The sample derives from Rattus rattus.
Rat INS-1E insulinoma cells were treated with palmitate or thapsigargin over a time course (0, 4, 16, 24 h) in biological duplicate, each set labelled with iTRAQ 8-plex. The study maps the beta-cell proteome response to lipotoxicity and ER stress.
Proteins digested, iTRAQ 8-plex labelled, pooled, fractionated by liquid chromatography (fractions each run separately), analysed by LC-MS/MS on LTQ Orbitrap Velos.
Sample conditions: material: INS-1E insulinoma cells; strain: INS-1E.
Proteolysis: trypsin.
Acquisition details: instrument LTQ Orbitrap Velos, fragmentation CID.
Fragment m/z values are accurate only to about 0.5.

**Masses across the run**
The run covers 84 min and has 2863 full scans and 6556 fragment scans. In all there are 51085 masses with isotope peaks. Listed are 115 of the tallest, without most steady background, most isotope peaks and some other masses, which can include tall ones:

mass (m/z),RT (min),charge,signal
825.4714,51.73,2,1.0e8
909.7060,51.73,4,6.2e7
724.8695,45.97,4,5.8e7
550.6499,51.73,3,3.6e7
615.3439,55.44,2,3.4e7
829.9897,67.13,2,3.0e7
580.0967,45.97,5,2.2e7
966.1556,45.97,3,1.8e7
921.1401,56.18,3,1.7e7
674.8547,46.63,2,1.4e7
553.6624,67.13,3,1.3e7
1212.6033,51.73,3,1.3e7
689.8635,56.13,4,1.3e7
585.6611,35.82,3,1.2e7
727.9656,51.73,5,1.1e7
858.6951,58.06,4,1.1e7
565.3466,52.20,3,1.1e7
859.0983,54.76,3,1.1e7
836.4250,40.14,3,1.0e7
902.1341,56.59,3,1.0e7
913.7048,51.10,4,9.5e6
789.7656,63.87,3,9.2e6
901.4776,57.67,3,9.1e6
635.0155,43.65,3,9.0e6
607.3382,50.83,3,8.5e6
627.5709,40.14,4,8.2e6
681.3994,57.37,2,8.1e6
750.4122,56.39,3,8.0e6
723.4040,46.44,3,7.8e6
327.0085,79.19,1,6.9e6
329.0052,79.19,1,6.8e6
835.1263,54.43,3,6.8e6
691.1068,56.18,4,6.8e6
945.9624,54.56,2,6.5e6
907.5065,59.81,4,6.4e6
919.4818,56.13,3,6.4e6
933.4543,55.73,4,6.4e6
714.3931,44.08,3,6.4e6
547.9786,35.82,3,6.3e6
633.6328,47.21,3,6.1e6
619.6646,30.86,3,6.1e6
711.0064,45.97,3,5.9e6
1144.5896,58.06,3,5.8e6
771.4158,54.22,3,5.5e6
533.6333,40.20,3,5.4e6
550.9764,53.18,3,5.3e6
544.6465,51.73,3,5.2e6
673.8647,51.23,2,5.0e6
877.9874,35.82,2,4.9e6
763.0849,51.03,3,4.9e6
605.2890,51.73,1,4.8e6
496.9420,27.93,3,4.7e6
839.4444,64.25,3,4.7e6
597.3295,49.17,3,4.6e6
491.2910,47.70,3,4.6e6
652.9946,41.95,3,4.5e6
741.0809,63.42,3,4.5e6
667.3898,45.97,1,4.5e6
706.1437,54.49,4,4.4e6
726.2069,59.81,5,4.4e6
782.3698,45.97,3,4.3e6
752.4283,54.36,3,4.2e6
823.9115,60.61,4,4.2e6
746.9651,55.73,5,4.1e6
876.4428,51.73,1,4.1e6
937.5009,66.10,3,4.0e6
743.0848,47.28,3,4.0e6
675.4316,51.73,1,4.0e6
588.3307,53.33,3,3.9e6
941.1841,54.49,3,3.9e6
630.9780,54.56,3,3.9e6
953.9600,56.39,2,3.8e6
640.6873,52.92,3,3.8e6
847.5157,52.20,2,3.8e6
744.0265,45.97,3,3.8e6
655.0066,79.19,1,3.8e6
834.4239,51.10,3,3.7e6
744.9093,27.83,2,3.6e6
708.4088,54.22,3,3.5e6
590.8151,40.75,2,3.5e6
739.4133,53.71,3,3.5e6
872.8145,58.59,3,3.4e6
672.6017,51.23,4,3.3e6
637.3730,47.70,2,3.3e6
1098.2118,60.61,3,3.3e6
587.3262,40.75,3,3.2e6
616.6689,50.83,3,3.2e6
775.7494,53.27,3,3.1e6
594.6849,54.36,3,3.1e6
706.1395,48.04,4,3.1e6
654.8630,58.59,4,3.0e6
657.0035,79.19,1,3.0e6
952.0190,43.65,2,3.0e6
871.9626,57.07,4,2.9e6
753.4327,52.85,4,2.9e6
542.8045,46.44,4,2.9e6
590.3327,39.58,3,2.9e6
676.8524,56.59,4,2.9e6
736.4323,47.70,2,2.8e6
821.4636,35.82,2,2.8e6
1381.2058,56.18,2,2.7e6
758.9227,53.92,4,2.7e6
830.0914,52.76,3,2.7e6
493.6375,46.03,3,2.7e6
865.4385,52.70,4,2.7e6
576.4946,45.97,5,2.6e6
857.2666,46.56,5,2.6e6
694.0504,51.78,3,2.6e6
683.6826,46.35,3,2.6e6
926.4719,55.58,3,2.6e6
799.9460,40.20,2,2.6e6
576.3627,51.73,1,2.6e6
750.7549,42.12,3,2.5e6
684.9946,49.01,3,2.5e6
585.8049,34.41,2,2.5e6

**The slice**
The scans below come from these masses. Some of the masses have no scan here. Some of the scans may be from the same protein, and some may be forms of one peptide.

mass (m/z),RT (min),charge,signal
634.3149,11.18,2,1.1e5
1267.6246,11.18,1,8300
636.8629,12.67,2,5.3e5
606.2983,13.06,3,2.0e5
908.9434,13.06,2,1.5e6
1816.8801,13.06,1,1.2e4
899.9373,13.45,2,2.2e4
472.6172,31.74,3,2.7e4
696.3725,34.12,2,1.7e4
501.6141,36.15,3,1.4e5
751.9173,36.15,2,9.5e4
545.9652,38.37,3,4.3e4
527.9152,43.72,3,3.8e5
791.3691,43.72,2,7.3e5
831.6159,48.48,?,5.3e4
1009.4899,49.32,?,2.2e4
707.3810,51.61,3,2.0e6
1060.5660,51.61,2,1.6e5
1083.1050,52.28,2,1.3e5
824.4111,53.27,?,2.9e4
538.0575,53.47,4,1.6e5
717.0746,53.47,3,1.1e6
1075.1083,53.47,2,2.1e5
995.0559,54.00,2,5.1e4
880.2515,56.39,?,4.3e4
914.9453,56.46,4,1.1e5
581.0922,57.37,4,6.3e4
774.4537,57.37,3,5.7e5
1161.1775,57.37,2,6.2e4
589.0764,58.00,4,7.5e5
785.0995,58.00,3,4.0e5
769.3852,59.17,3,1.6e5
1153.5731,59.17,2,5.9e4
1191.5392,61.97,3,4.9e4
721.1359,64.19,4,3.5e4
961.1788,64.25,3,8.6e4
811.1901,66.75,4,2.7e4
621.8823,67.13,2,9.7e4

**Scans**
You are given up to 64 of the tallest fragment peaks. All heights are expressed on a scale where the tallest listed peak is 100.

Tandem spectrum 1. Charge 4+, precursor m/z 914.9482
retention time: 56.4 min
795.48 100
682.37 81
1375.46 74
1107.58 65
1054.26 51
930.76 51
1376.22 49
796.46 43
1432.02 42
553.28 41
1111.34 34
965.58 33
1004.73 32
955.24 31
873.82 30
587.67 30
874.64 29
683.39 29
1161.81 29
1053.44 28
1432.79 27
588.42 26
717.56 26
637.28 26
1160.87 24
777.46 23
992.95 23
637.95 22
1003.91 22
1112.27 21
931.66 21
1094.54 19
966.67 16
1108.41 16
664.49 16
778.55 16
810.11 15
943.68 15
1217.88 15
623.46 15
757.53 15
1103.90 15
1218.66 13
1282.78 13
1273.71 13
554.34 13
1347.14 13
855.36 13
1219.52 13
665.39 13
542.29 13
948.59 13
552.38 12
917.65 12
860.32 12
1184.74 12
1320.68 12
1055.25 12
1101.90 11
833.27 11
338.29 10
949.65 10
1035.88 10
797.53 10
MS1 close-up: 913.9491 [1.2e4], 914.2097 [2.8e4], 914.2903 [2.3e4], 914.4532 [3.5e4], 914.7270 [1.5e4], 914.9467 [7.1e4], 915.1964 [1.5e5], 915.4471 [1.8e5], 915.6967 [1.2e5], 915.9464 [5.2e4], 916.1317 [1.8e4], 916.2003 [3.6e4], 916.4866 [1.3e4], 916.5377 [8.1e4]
Ion assignments: 338.29: y2 | 552.38: b7++ | 553.28: y4 | 554.34: y4 13C | 637.28: b9++ | 682.37: y5 | 683.39: y5 13C | 717.56: b10++ | 757.53: b4 | 777.46: y6-H2O | 795.48: y6 | 796.46: y6 13C | 810.11: b12++ | 930.76: b14++ | 943.68: b6 | 948.59: y8-NH3 | 965.58: y8 | 966.67: y8 13C | 1003.91: b15++ | 1053.44: b16++ | 1094.54: y9 | 1111.34: b17++ | 1160.87: b18++ | 1217.88: b19++ | 1273.71: b9 | 1320.68: y11-NH3 | 1375.46: b22++ | 1432.02: b23++
Candidate peptides:
* (itraq8)-HLSDSVC(cam)AVC(cam)GQQIFVDVNEEGIIENTYR - 0.99

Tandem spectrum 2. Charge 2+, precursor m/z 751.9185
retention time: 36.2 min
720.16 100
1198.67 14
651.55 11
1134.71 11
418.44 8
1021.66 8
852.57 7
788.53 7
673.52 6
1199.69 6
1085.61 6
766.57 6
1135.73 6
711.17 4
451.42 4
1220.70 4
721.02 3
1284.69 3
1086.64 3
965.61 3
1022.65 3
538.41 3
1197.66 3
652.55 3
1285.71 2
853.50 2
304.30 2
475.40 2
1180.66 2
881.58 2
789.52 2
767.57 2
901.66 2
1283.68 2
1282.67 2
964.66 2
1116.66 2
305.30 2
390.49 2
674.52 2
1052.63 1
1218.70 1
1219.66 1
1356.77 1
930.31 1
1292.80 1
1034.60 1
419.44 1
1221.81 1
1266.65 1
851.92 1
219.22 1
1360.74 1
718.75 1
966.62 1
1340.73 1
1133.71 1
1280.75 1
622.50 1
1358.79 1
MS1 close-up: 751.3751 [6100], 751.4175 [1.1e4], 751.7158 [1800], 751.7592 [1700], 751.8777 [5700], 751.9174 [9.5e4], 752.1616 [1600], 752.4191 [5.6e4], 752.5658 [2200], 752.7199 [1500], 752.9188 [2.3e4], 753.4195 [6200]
Ion assignments: 418.44: b1 | 419.44: b1 13C | 451.42: y1 | 475.40: b2 | 538.41: y2 | 651.55: y3 | 652.55: y3 13C | 766.57: y4 | 767.57: y4 13C | 852.57: b5 | 853.50: b5 13C | 965.61: b6 | 966.62: b6 13C | 1052.63: b7 | 1085.61: y7 | 1086.64: y7 13C
Candidate peptides:
* (itraq8)-LGM(ox)DDLSK(itraq8) - 0.90

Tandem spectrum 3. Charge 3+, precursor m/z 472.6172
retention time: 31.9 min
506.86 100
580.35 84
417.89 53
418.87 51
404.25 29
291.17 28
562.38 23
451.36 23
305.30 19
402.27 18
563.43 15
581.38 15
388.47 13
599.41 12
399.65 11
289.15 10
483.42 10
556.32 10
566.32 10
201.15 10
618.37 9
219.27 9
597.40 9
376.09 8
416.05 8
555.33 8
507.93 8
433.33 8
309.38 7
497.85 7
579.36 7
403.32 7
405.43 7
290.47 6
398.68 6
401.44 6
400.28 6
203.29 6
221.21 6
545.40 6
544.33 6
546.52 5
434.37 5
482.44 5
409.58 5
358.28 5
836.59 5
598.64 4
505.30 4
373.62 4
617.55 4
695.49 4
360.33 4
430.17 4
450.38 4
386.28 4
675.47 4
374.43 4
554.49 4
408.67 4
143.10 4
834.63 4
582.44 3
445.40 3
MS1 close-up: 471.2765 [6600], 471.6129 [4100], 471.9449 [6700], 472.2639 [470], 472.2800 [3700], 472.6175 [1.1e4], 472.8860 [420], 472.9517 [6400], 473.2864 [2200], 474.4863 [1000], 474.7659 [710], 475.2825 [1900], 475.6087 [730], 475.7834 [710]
Ion assignments: 291.17: b2++ or y2++ | 417.89: y5++ | 451.36: y1 | 562.38: y2-H2O | 580.35: y2 | 836.59: b5
Candidate peptides:
* (itraq8)-FEIAAEK(itraq8) - 0.35

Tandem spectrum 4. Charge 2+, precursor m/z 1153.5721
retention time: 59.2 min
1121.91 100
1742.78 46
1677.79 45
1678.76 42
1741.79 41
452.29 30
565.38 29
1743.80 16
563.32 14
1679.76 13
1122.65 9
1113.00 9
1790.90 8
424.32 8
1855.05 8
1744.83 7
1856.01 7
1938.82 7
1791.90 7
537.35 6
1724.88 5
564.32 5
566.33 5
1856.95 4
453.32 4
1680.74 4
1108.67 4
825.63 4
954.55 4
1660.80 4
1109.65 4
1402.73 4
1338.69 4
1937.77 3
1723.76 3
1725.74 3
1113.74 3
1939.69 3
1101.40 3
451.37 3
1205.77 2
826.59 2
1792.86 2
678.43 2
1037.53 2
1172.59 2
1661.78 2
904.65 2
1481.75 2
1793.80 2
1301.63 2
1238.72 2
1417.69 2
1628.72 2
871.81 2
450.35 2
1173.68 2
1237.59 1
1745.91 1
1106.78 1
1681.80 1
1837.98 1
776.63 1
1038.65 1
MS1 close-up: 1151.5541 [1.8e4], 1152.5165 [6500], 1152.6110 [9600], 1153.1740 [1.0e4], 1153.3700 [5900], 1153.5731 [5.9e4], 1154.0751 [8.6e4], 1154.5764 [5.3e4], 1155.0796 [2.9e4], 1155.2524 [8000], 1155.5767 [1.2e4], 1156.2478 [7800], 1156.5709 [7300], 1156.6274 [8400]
Ion assignments: 424.32: a1 | 452.29: b1 | 453.32: b1 13C | 537.35: a2 | 563.32: y4 | 564.32: y4 13C | 565.38: b2 | 566.33: b2 13C | 678.43: y5 | 825.63: y6 | 826.59: y6 13C | 954.55: y7 | 1101.40: y8 | 1172.59: y9 | 1173.68: y9 13C | 1205.77: b8 | 1402.73: y11 | 1481.75: b10 | 1628.72: b11 | 1723.76: y14-H2O | 1724.88: y14-NH3 | 1741.79: y14 | 1742.78: y14 13C | 1856.95: b13
Candidate peptides:
* (itraq8)-FIPNQTEAM(ox)EFDIFQR - 0.99

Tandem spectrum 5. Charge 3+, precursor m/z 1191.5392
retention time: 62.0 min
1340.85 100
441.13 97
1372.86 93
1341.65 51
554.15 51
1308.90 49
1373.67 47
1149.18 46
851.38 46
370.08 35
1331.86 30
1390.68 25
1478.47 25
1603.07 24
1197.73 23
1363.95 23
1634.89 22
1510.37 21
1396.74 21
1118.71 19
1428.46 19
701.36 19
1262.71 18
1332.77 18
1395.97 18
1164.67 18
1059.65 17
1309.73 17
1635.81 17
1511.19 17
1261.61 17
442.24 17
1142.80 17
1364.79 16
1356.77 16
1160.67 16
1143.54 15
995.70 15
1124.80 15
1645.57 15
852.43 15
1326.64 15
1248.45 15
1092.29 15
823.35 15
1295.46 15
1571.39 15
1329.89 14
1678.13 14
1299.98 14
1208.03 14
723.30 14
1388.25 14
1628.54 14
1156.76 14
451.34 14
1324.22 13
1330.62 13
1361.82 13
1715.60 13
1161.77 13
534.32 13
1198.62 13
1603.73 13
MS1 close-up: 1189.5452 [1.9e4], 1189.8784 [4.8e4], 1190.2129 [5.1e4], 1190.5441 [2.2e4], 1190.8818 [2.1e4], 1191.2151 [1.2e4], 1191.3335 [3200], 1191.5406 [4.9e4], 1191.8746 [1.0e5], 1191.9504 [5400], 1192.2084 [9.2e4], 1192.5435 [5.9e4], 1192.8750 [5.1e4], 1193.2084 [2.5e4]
Ion assignments: no assignments
Candidate peptides: no reliable match

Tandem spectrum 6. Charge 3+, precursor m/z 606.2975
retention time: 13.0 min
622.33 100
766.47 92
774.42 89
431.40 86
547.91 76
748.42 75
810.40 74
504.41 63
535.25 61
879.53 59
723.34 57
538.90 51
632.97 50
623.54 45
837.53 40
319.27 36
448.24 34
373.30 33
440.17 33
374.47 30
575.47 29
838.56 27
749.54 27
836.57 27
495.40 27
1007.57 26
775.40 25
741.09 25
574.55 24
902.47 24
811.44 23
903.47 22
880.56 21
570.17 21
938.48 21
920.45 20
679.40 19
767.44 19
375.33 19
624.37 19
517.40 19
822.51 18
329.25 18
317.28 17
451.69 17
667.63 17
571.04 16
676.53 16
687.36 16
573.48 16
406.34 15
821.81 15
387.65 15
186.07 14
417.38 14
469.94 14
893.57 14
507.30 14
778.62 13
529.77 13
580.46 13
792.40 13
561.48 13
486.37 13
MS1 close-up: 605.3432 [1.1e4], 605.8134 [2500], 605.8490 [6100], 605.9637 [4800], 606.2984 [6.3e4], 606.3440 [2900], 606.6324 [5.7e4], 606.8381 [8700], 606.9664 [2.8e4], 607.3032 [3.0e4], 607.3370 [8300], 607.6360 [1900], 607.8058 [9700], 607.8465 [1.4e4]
Ion assignments: 319.27: y3 | 406.34: b1 | 448.24: y4 | 469.94: y9++ | 495.40: b7-H2O++ | 504.41: b7++ | 507.30: b2 | 535.25: y5 | 538.90: b8-H2O++ | 547.91: b8++ | 622.33: y6 or b3 | 632.97: b10-H2O++ | 676.53: b11-H2O++ | 679.40: b4 | 723.34: y7 | 741.09: b12-H2O++ | 748.42: b5-H2O | 749.54: b5-H2O 13C | 766.47: b5 | 767.44: b5 13C | 778.62: b13++ | 792.40: y8-H2O | 810.40: y8 | 811.44: y8 13C | 879.53: b6 | 880.56: b6 13C | 920.45: y9-H2O | 938.48: y9 | 1007.57: b7
Candidate peptides:
* (itraq8)-TTDGSLQSTSSEGSR - 0.99

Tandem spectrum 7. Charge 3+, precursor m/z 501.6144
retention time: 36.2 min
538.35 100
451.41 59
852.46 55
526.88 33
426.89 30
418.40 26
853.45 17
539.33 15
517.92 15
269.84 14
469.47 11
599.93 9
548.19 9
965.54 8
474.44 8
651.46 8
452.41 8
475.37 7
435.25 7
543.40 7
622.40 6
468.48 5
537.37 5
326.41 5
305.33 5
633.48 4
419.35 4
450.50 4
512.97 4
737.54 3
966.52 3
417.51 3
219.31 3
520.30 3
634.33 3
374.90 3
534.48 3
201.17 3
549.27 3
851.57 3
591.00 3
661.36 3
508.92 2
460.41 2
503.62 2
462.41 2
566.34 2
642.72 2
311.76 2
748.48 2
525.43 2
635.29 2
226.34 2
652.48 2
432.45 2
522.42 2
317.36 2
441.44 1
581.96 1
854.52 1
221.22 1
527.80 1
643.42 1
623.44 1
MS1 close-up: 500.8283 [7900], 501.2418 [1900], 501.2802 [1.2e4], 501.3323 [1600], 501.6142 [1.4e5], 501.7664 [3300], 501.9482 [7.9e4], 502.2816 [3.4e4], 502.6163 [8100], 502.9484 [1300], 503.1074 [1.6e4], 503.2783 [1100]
Same neutral mass as scan 2, at another charge and at about the same time. The peaks in common include scan 2's b1, b5, b6, y1, y2 and y3.
Ion assignments: 269.84: y2++ | 326.41: y3++ | 418.40: b1 | 419.35: b1 13C | 426.89: b5++ | 451.41: y1 | 452.41: y1 13C | 474.44: b6-H2O++ | 517.92: b7-H2O++ | 520.30: y2-H2O | 526.88: b7++ | 538.35: y2 | 539.33: y2 13C | 543.40: y7++ | 622.40: b3 | 623.44: b3 13C | 633.48: y3-H2O | 651.46: y3 | 652.48: y3 13C | 737.54: b4 | 852.46: b5 | 853.45: b5 13C | 965.54: b6 | 966.52: b6 13C
Candidate peptides:
* (itraq8)-LGM(ox)DDLSK(itraq8) - 0.99

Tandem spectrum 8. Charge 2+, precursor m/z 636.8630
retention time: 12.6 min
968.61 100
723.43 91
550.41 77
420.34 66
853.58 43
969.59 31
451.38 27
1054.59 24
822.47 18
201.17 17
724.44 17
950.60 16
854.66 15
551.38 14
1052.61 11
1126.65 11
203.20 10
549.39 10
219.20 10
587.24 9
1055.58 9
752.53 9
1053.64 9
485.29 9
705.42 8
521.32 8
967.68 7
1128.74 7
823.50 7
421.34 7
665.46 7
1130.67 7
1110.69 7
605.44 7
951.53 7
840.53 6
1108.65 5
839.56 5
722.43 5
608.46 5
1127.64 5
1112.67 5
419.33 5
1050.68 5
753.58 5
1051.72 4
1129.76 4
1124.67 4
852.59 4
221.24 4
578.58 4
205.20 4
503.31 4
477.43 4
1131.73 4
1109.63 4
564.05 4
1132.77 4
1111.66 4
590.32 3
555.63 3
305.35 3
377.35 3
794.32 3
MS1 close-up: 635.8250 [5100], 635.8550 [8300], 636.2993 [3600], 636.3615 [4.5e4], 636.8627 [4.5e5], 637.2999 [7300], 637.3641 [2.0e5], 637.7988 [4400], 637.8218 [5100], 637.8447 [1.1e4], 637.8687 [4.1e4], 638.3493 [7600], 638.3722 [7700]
Ion assignments: 451.38: y1 | 521.32: y2-NH3 | 705.42: y4-NH3 | 722.43: y4 | 822.47: b8
Candidate peptides:
* (ac)-AAHQTLASK(itraq8) - 0.40

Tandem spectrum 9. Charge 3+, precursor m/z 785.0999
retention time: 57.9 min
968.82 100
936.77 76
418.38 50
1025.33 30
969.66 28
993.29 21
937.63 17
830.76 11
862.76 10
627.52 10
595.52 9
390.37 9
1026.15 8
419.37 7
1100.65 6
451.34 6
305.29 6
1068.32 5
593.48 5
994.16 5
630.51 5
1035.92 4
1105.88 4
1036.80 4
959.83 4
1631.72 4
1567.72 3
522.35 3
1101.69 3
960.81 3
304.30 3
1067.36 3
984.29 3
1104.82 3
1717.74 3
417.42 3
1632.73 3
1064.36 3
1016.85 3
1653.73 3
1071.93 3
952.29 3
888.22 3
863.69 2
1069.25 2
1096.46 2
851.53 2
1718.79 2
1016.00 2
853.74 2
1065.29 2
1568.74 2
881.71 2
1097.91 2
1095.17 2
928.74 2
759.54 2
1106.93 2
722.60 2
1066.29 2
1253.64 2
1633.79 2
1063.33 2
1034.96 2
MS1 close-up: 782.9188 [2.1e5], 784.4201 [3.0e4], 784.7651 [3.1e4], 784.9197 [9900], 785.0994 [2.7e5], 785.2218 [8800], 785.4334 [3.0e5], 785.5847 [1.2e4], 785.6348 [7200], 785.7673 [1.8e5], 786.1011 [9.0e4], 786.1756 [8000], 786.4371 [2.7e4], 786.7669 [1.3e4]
Ion assignments: 390.37: a1 | 418.38: b1 | 419.37: b1 13C | 451.34: y1 | 522.35: y2 | 593.48: y3 | 627.52: y8++ | 630.51: b3 | 722.60: y4 | 759.54: b4 | 851.53: y5 | 862.76: y12++ | 952.29: b14++ | 968.82: y14++ | 1100.65: b7 | 1101.69: b7 13C | 1253.64: y8
Candidate peptides:
* (itraq8)-IPDEIIDM(ox)VREEAAK(itraq8) - 0.99

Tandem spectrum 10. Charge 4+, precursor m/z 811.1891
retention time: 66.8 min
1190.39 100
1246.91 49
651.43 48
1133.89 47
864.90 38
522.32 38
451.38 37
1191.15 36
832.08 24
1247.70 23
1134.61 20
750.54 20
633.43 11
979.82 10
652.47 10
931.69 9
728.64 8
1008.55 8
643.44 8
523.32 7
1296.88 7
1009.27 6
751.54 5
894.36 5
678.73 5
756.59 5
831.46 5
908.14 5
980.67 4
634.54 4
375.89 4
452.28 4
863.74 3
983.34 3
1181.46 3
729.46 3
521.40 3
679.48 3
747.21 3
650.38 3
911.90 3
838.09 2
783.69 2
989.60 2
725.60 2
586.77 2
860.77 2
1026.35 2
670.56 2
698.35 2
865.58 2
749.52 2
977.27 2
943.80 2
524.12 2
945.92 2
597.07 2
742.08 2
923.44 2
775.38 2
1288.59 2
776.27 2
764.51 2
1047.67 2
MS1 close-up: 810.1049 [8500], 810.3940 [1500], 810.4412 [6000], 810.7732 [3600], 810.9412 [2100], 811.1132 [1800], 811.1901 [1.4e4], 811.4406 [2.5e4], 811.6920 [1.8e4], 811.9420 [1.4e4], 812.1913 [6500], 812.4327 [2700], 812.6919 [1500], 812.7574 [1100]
Ion assignments: 375.89: y4++ | 451.38: y1 | 452.28: y1 13C | 522.32: y2 | 523.32: y2 13C | 633.43: y3-H2O | 634.54: y3-H2O 13C | 651.43: y3 | 652.47: y3 13C | 728.64: y17+++ or b11++ | 750.54: y4 | 751.54: y4 13C | 863.74: y5 | 864.90: b13++ | 894.36: y13++ | 1133.89: b18++ | 1190.39: b19++ | 1246.91: b20++
Candidate peptides:
* (itraq8)-AAEEPPC(cam)IIAVLC(cam)DLHDGLLVEAK(itraq8) - 0.99

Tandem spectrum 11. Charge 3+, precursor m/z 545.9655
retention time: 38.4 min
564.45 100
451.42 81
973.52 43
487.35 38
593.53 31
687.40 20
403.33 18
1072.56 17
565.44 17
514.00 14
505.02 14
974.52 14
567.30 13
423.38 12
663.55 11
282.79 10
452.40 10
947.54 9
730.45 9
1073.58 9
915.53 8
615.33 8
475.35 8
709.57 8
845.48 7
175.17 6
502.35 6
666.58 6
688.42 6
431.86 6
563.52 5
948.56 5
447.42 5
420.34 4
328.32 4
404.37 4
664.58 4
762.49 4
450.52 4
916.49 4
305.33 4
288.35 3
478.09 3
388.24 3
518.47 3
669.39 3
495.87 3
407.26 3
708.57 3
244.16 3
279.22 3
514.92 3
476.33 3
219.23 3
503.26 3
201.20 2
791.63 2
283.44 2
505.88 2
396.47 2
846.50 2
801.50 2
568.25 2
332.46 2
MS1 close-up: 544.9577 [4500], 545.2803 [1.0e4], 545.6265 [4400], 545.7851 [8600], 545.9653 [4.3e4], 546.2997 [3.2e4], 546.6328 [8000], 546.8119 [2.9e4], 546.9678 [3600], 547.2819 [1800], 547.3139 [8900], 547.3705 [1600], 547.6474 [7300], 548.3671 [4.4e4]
Ion assignments: 282.79: y2++ | 396.47: y4++ | 420.34: b1 | 423.38: b4++ | 451.42: y1 | 452.40: y1 13C | 487.35: b5++ | 564.45: y2 | 565.44: y2 13C | 567.30: b2 | 568.25: b2 13C | 593.53: b7++ | 663.55: y3 | 664.58: y3 13C | 730.45: b3 | 791.63: y4 | 845.48: b4 | 846.50: b4 13C | 973.52: b5 | 974.52: b5 13C | 1072.56: b6 | 1073.58: b6 13C
Candidate peptides:
* (itraq8)-DM(ox)YDQVLK(itraq8) - 0.99

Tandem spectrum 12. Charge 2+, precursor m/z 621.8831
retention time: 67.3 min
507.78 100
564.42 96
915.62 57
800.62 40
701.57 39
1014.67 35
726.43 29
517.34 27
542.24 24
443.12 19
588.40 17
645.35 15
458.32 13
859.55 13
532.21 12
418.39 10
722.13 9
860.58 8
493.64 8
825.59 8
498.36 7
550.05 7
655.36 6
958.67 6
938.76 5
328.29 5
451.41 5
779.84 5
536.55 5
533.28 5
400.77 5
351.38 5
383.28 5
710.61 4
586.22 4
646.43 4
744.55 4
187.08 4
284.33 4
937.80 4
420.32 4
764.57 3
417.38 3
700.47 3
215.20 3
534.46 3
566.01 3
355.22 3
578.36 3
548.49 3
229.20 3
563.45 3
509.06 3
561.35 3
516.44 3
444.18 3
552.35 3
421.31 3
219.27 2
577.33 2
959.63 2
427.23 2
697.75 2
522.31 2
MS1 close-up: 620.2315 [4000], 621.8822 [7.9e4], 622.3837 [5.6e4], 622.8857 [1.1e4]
Ion assignments: no assignments
Candidate peptides: unknown

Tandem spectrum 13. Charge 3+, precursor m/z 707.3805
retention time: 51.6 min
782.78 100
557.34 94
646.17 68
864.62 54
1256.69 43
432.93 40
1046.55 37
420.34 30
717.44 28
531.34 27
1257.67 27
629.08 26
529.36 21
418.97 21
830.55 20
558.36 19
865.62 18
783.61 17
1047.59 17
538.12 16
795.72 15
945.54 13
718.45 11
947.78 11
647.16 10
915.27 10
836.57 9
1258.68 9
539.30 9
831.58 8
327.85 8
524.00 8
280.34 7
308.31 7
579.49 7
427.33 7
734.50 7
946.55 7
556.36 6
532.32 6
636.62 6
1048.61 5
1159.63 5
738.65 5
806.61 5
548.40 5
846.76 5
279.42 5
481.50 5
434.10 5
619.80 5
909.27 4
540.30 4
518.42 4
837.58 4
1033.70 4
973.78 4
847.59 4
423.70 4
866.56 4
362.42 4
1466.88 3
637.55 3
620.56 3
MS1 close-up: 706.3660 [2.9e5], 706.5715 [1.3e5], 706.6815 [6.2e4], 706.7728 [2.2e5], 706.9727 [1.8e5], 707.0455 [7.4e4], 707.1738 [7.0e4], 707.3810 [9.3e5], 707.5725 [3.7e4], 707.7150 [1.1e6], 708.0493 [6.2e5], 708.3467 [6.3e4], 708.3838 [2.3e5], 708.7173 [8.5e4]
Ion assignments: 279.42: b2++ | 327.85: b3++ | 420.34: b1 | 432.93: b5++ | 481.50: b6++ | 524.00: y9++ | 529.36: a2 | 531.34: y4 | 532.32: y4 13C | 538.12: b7++ | 557.34: b2 | 558.36: b2 13C | 579.49: b8-H2O++ | 629.08: y11++ | 646.17: b9++ | 717.44: y6 | 718.45: y6 13C | 782.78: y14++ | 795.72: b12++ | 830.55: y7 | 831.58: y7 13C | 836.57: a5 | 864.62: b5 | 865.62: b5 13C | 909.27: b14++ | 945.54: y8 | 946.55: y8 13C | 973.78: b15++ | 1046.55: y9 | 1047.59: y9 13C | 1159.63: y10 | 1256.69: y11 | 1257.67: y11 13C | 1466.88: y13
Candidate peptides:
* (itraq8)-DHPPIPITDLADNIER - 0.99

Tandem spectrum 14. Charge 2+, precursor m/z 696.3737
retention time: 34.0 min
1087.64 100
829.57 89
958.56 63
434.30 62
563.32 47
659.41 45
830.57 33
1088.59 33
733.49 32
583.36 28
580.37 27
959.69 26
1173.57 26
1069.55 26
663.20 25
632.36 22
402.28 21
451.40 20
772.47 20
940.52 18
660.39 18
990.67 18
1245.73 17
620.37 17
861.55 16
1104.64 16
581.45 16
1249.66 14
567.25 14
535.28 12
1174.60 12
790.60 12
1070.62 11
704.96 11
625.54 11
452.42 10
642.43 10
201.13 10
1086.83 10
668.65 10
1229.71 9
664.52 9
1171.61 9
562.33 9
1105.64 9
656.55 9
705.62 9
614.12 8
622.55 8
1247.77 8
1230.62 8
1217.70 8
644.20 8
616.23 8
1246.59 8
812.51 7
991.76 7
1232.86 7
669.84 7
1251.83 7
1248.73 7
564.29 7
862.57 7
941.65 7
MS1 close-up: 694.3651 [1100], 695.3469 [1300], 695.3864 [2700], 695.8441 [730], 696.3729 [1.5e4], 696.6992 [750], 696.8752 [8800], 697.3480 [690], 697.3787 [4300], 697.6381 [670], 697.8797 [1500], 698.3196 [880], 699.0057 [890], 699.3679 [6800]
Ion assignments: 402.28: y3 | 434.30: b1 | 535.28: a2 | 563.32: b2 | 564.29: b2 13C | 620.37: b3 | 659.41: y6 | 660.39: y6 13C | 733.49: b4 | 772.47: y7 or b5-H2O | 790.60: b5 | 812.51: y8-NH3 | 829.57: y8 | 830.57: y8 13C | 861.55: b6 | 862.57: b6 13C | 940.52: y9-H2O | 941.65: y9-H2O 13C | 958.56: y9 | 959.69: y9 13C | 990.67: b7 | 991.76: b7 13C | 1104.64: b8 | 1105.64: b8 13C | 1217.70: b9
Candidate peptides:
* (itraq8)-EEGLGAENLR - 0.99

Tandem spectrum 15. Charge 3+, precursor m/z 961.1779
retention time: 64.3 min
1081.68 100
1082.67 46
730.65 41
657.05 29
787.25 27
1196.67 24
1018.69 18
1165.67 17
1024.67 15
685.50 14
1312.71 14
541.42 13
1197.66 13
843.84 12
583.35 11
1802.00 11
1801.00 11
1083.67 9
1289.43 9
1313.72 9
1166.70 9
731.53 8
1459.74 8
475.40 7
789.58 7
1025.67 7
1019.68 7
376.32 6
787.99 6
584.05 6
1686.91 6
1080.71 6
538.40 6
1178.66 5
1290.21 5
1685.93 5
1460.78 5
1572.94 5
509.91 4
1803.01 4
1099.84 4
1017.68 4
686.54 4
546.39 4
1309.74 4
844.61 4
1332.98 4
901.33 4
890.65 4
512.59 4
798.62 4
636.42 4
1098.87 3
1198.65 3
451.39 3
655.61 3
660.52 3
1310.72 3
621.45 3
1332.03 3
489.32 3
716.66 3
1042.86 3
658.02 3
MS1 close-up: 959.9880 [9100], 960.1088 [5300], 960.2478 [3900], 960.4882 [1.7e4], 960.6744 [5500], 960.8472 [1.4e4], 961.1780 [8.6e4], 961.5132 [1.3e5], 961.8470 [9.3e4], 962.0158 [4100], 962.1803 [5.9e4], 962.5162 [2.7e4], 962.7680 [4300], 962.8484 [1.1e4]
Ion assignments: 376.32: b1 | 451.39: y1 | 475.40: b2 | 538.40: y2 | 541.42: y7++ | 546.39: b3 | 583.35: b9++ | 655.61: y9++ | 657.05: b10++ | 660.52: b4 | 685.50: y3 | 686.54: y3 13C | 730.65: b11++ | 787.25: b12++ | 789.58: b5 | 798.62: y4 | 843.84: b13++ | 890.65: b6 | 1018.69: b8 | 1019.68: b8 13C | 1024.67: y6 | 1025.67: y6 13C | 1042.86: b17++ | 1081.68: y7 | 1082.67: y7 13C | 1165.67: b9 | 1166.70: b9 13C | 1178.66: y8-H2O | 1196.67: y8 | 1197.66: y8 13C | 1309.74: y9 | 1310.72: y9 13C | 1312.71: b10 | 1313.72: b10 13C | 1459.74: b11 | 1460.78: b11 13C | 1572.94: b12 | 1685.93: b13 | 1686.91: b13 13C | 1801.00: b14 | 1802.00: b14 13C
Candidate peptides:
* (itraq8)-AVANETGAFFFLIN(deam)GPEIM(ox)SK(itraq8) - 0.99

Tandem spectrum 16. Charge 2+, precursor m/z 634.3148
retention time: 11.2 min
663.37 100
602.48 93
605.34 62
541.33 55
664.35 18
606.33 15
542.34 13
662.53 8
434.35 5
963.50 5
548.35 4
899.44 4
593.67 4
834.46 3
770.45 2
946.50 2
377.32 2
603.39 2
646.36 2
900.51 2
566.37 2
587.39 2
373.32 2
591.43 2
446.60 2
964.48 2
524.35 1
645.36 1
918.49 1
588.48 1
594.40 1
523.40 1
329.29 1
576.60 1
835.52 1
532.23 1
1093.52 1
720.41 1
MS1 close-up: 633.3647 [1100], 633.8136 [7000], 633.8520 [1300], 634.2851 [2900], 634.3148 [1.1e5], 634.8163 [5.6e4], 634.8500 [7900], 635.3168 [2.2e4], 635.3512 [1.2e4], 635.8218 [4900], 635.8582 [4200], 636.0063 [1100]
Ion assignments: 434.35: b1 | 548.35: b2 | 605.34: y5 | 606.33: y5 13C | 663.37: b3 | 664.35: b3 13C | 834.46: y7 | 835.52: y7 13C | 946.50: b6 | 1093.52: b7
Candidate peptides:
* (itraq8)-ENDPSVM(ox)R - 0.90

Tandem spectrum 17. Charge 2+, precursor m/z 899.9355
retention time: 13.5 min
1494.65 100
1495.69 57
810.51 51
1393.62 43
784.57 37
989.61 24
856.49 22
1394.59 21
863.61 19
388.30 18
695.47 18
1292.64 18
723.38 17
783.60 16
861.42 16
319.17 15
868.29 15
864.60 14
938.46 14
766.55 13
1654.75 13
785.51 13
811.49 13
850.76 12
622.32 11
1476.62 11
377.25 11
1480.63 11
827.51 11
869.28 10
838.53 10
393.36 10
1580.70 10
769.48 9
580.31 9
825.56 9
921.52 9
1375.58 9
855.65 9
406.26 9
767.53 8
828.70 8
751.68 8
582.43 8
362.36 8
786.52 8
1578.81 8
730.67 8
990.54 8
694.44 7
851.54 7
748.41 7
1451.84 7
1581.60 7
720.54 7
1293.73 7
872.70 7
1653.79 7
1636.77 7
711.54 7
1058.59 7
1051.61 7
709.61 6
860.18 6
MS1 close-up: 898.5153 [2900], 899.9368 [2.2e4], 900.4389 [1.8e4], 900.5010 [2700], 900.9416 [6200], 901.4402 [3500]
Ion assignments: 319.17: y3 | 362.36: y7++ | 406.26: b1 | 622.32: y6 | 720.54: a5 | 723.38: y7 | 748.41: b5 | 810.51: y8 | 811.49: y8 13C | 861.42: b6 | 921.52: y9-NH3 | 938.46: y9 | 989.61: b7 | 990.54: b7 13C | 1051.61: y10 | 1058.59: b8-H2O | 1292.64: y13 | 1293.73: y13 13C | 1375.58: y14-H2O | 1393.62: y14 | 1394.59: y14 13C | 1480.63: b12
Candidate peptides:
* (itraq8)-TTD(-h2o)GSLQSTSSEGSR - 0.40
* (itraq8)-TTDGS(-h2o)LQSTSSEGSR - 0.25
* (itraq8)-TT(-h2o)DGSLQSTSSEGSR - 0.20
These differ only in where the modification sits.

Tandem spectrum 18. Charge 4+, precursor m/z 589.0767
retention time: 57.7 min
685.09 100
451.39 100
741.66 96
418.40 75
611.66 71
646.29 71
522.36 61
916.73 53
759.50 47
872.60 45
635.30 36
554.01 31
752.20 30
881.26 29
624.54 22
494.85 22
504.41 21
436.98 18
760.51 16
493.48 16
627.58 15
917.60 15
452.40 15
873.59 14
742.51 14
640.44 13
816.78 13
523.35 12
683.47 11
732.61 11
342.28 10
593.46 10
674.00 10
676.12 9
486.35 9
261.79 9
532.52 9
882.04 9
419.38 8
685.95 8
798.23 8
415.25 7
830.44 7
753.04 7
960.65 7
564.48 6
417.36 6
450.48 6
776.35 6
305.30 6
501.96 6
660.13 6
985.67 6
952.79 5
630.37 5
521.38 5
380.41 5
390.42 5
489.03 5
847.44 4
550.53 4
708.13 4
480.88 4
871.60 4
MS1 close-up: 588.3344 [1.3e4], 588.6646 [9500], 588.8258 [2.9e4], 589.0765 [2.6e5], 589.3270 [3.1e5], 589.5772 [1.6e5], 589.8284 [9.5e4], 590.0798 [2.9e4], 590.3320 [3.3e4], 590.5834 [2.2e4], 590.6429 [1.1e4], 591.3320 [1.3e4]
The same neutral mass as scan 9, at another charge and at about the same time. The peaks in common include scan 9's b1, b3, b4, y1, y2, y3 and y8++.
Ion assignments: 261.79: y2++ | 390.42: a1 | 418.40: b1 | 419.38: b1 13C | 436.98: b5++ | 451.39: y1 | 452.40: y1 13C | 493.48: b6++ | 494.85: y10+++ | 504.41: y2-H2O or y6++ | 522.36: y2 | 523.35: y2 13C | 532.52: y11+++ | 554.01: y7++ | 593.46: y3 | 624.54: b8++ | 627.58: y8++ | 630.37: b3 | 646.29: y14+++ | 674.00: b9++ | 676.12: y9-H2O++ | 685.09: y9++ | 732.61: y10-H2O++ | 741.66: y10++ | 752.20: b10++ | 759.50: b4 | 760.51: b4 13C | 798.23: y11++ | 816.78: b11++ | 872.60: b5 | 873.59: b5 13C | 881.26: b12++ | 916.73: b13++ | 985.67: b6
Candidate peptides:
* (itraq8)-IPDEIIDM(ox)VREEAAK(itraq8) - 0.99

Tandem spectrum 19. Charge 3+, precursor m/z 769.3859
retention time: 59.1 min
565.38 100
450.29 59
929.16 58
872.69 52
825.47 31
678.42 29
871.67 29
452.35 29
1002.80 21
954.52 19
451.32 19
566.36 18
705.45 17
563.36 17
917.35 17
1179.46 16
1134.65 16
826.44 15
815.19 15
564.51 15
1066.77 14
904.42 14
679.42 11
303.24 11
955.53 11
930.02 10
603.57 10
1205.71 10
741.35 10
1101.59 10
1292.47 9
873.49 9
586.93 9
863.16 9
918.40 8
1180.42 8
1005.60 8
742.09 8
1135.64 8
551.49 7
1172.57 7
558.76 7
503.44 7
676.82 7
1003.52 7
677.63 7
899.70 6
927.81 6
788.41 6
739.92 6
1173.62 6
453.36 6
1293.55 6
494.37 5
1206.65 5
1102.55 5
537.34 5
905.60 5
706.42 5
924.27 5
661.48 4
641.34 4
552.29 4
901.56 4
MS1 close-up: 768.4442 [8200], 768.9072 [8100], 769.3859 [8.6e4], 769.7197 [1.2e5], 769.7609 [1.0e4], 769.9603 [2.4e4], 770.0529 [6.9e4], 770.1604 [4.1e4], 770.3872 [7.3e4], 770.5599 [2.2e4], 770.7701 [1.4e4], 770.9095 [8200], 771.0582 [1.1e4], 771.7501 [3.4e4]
Same neutral mass as scan 4, at another charge and at about the same time. Shared peaks include scan 4's b2, b8, y4, y5, y6, y7, y8 and y9.
Ion assignments: 303.24: y2 | 450.29: y3 | 451.32: y3 13C | 452.35: b1 | 453.36: b1 13C | 537.34: a2 | 551.49: y8++ | 563.36: y4 | 565.38: b2 | 566.36: b2 13C | 586.93: y9++ | 603.57: b8++ | 676.82: b9++ | 678.42: y5 | 679.42: y5 13C | 741.35: b10++ | 815.19: b11++ | 825.47: y6 | 826.44: y6 13C | 871.67: y14++ | 872.69: b12++ | 904.42: b5 | 905.60: b5 13C | 929.16: b13++ | 954.52: y7 | 955.53: y7 13C | 1002.80: b14++ | 1005.60: b6 | 1066.77: b15++ | 1101.59: y8 | 1102.55: y8 13C | 1134.65: b7 | 1135.64: b7 13C | 1172.57: y9 | 1173.62: y9 13C | 1205.71: b8 | 1206.65: b8 13C
Candidate peptides:
* (itraq8)-FIPNQTEAM(ox)EFDIFQR - 0.99

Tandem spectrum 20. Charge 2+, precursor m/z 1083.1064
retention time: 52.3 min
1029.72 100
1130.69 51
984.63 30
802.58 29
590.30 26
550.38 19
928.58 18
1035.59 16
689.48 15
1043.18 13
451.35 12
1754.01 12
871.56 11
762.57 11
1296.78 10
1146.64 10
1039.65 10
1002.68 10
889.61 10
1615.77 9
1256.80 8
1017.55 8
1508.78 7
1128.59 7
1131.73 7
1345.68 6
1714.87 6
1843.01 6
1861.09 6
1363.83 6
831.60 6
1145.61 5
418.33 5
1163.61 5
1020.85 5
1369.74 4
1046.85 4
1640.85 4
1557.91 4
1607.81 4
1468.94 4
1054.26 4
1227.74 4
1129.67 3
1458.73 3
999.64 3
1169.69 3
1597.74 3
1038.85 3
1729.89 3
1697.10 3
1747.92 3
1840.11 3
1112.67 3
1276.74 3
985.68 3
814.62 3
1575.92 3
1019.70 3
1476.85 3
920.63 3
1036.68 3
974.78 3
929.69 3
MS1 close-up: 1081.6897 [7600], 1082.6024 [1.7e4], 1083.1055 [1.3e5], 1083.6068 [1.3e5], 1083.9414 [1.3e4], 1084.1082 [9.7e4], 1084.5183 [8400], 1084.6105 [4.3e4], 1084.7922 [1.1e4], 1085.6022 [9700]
Ion assignments: 418.33: b1 | 451.35: y1 | 550.38: y2 | 590.30: b3 | 689.48: b4 | 802.58: b5 | 871.56: b6-H2O | 889.61: b6 | 920.63: y5-H2O | 984.63: b7-H2O | 985.68: b7-H2O 13C | 1002.68: b7 | 1017.55: y6-H2O | 1035.59: y6 | 1036.68: y6 13C | 1112.67: b8-H2O | 1130.69: b8 | 1131.73: b8 13C | 1145.61: y7-H2O | 1146.64: y7-NH3 | 1163.61: y7 | 1227.74: b9 | 1276.74: y8 | 1345.68: y9-H2O | 1363.83: y9 | 1369.74: b10-H2O | 1458.73: y10-H2O | 1476.85: y10 | 1557.91: y11-H2O | 1575.92: y11 | 1615.77: b12 | 1714.87: b13 | 1729.89: y13-H2O | 1747.92: y13
Candidate peptides:
* (itraq8)-LGDVISIQPC(cam)P(ox)DVK(itraq8) - 0.45
* (itraq8)-LGDVISIQP(ox)C(cam)PDVK(itraq8) - 0.30
These differ only in where the modification sits.

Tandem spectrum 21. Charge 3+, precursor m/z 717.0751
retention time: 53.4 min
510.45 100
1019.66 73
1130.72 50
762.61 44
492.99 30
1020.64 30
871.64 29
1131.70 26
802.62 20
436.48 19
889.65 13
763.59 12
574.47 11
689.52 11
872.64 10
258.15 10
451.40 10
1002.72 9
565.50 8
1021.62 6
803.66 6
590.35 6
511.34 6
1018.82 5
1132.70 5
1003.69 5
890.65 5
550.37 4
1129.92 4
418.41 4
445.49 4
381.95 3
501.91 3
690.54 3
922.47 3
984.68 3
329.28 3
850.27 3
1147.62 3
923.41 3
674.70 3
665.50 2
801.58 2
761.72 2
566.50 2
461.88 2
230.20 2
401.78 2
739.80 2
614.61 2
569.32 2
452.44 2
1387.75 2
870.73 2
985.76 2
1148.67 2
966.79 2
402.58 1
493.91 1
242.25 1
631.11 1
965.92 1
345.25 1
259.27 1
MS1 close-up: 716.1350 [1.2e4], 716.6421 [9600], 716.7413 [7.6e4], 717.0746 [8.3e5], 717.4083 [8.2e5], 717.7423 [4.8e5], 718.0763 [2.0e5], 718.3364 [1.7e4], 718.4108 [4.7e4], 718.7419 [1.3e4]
Ion assignments: 381.95: y4++ | 418.41: b1 | 451.40: y1 | 452.44: y1 13C | 461.88: y5++ | 492.99: b7-H2O++ | 501.91: b7++ | 510.45: y6++ | 550.37: y2 | 565.50: y7-H2O++ | 574.47: y7++ | 590.35: b3 | 665.50: y3 | 674.70: y9++ | 689.52: b4 | 690.54: b4 13C | 762.61: y4 | 763.59: y4 13C | 802.62: b5 | 803.66: b5 13C | 850.27: b13++ | 871.64: b6-H2O | 872.64: b6-H2O 13C | 889.65: b6 | 890.65: b6 13C | 922.47: y5 | 984.68: b7-H2O | 985.76: b7-H2O 13C | 1002.72: b7 | 1003.69: b7 13C | 1019.66: y6 | 1020.64: y6 13C | 1130.72: b8 | 1131.70: b8 13C | 1147.62: y7 | 1148.67: y7 13C
Candidate peptides:
* (itraq8)-LGDVISIQPC(cam)PDVK(itraq8) - 0.99

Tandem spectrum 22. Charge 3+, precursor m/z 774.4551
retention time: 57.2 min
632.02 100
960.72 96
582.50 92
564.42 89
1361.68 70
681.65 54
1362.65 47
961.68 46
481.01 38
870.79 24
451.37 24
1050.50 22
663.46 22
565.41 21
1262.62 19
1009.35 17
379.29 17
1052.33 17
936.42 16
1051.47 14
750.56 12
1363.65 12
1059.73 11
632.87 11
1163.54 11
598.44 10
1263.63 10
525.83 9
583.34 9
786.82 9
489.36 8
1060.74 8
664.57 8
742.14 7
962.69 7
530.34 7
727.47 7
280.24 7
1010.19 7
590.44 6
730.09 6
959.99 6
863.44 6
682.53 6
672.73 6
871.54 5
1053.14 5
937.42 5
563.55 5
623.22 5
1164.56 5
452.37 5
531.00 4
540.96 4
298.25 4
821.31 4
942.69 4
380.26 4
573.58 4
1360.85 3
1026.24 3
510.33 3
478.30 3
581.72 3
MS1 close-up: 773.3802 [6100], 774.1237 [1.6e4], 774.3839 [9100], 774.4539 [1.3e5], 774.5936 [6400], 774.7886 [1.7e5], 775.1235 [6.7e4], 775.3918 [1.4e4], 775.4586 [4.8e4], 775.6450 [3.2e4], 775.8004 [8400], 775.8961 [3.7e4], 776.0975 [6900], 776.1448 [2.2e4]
Ion assignments: 451.37: y1 | 452.37: y1 13C | 481.01: y6++ | 525.83: b7++ | 530.34: y7++ | 564.42: y2 | 565.41: y2 13C | 582.50: b8++ | 632.02: b9++ | 663.46: y3 | 664.57: y3 13C | 681.65: b10++ | 730.09: b11++ | 750.56: y4 | 786.82: b12++ | 863.44: y5 | 936.42: b6 | 937.42: b6 13C | 942.69: y6-H2O | 960.72: y6 | 961.68: y6 13C | 1050.50: b7 | 1051.47: b7 13C | 1059.73: y7 | 1060.74: y7 13C | 1163.54: b8 | 1164.56: b8 13C | 1262.62: b9 | 1263.63: b9 13C | 1361.68: b10 | 1362.65: b10 13C
Candidate peptides:
* (itraq8)-NTDSDVNLVVPLSVIK(itraq8) - 0.99

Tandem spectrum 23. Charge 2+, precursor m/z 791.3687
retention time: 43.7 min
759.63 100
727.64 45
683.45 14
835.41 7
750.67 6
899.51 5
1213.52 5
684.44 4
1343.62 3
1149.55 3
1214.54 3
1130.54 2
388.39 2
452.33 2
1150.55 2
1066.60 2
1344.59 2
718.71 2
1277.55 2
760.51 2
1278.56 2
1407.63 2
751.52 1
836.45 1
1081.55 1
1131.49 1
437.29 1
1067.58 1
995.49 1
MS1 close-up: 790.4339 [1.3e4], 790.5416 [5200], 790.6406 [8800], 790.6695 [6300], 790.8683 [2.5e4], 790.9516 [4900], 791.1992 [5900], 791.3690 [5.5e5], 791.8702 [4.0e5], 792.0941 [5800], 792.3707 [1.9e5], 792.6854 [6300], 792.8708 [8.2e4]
Ion assignments: 437.29: y3 | 452.33: b1 | 683.45: y5 | 684.44: y5 13C | 899.51: b5 | 1130.54: y9 | 1131.49: y9 13C
Candidate peptides:
* (itraq8)-M(ox)ANM(ox)DFVFDR - 0.90

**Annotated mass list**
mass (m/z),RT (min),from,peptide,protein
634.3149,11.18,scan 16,(itraq8)-ENDPSVM(ox)R,Acaca
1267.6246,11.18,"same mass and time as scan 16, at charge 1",(itraq8)-ENDPSVM(ox)R,Acaca
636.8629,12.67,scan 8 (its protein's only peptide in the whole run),(ac)-AAHQTLASK(itraq8) (only a guess),"Tex48, if the peptide is right (rests on one peptide)"
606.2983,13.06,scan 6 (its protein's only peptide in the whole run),(itraq8)-TTDGSLQSTSSEGSR,Fmr1 (rests on one peptide)
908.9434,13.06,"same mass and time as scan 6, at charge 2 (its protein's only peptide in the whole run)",(itraq8)-TTDGSLQSTSSEGSR,Fmr1 (rests on one peptide)
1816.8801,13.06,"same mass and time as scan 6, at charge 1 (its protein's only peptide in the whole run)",(itraq8)-TTDGSLQSTSSEGSR,Fmr1 (rests on one peptide)
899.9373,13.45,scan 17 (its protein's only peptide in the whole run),(itraq8)-TTD(-h2o)GSLQSTSSEGSR (site uncertain),Fmr1 (rests on one peptide)
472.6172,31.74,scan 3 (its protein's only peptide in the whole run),(itraq8)-FEIAAEK(itraq8) (only a guess),"Phyhipl, if the peptide is right (rests on one peptide)"
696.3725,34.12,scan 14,(itraq8)-EEGLGAENLR,Acaca
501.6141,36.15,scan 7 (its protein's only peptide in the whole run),(itraq8)-LGM(ox)DDLSK(itraq8),Pds5b (rests on one peptide)
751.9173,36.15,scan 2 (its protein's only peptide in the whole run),(itraq8)-LGM(ox)DDLSK(itraq8),Pds5b (rests on one peptide)
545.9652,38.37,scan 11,(itraq8)-DM(ox)YDQVLK(itraq8),Acaca
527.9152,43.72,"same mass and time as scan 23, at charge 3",(itraq8)-M(ox)ANM(ox)DFVFDR,Cmtr1
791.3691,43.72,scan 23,(itraq8)-M(ox)ANM(ox)DFVFDR,Cmtr1
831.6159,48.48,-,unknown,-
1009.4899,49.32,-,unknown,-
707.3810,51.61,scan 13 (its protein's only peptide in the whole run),(itraq8)-DHPPIPITDLADNIER,Ptprf (rests on one peptide)
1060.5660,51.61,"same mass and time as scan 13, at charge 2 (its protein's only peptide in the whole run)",(itraq8)-DHPPIPITDLADNIER,Ptprf (rests on one peptide)
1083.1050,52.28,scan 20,(itraq8)-LGDVISIQPC(cam)P(ox)DVK(itraq8) (only a guess),"Vcp, if the peptide is right"
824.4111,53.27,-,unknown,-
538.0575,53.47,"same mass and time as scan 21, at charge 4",(itraq8)-LGDVISIQPC(cam)PDVK(itraq8),Vcp
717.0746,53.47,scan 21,(itraq8)-LGDVISIQPC(cam)PDVK(itraq8),Vcp
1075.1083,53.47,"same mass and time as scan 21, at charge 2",(itraq8)-LGDVISIQPC(cam)PDVK(itraq8),Vcp
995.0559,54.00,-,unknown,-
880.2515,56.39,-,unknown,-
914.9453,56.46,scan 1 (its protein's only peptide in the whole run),(itraq8)-HLSDSVC(cam)AVC(cam)GQQIFVDVNEEGIIENTYR,Rnf121 (rests on one peptide)
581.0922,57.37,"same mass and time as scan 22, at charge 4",(itraq8)-NTDSDVNLVVPLSVIK(itraq8),Cmtr1
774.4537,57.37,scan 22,(itraq8)-NTDSDVNLVVPLSVIK(itraq8),Cmtr1
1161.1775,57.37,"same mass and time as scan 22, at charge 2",(itraq8)-NTDSDVNLVVPLSVIK(itraq8),Cmtr1
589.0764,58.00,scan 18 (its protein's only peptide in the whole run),(itraq8)-IPDEIIDM(ox)VREEAAK(itraq8),Lsm4 (rests on one peptide)
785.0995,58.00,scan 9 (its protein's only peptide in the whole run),(itraq8)-IPDEIIDM(ox)VREEAAK(itraq8),Lsm4 (rests on one peptide)
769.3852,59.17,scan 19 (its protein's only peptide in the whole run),(itraq8)-FIPNQTEAM(ox)EFDIFQR,Epb41l4b (rests on one peptide)
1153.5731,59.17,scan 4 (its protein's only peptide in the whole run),(itraq8)-FIPNQTEAM(ox)EFDIFQR,Epb41l4b (rests on one peptide)
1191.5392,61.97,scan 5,unknown,-
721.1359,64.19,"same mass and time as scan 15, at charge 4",(itraq8)-AVANETGAFFFLIN(deam)GPEIM(ox)SK(itraq8),Vcp
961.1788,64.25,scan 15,(itraq8)-AVANETGAFFFLIN(deam)GPEIM(ox)SK(itraq8),Vcp
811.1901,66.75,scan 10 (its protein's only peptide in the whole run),(itraq8)-AAEEPPC(cam)IIAVLC(cam)DLHDGLLVEAK(itraq8),Rbl1 (rests on one peptide)
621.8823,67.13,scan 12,unknown,-

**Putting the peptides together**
- Scans 11, 14 and 16: 3 peptides of Acetyl-CoA carboxylase 1 (Acaca, P11497, Rattus norvegicus). These scans cover residues 747-754, 1788-1797 and 2054-2061 of its 2345 residues.
- Scans 15 and 21: 2 peptides of Transitional endoplasmic reticulum ATPase (Vcp, P46462, Rattus norvegicus). These scans cover residues 96-109 and 257-277 of its 806 residues. Scan 20 may belong here too.
- Scans 22 and 23: 2 peptides of Cap-specific mRNA (nucleoside-2'-O-)-methyltransferase 1 (Cmtr1, Q5U2Z5, Rattus norvegicus). These scans cover residues 239-248 and 471-486 of its 837 residues.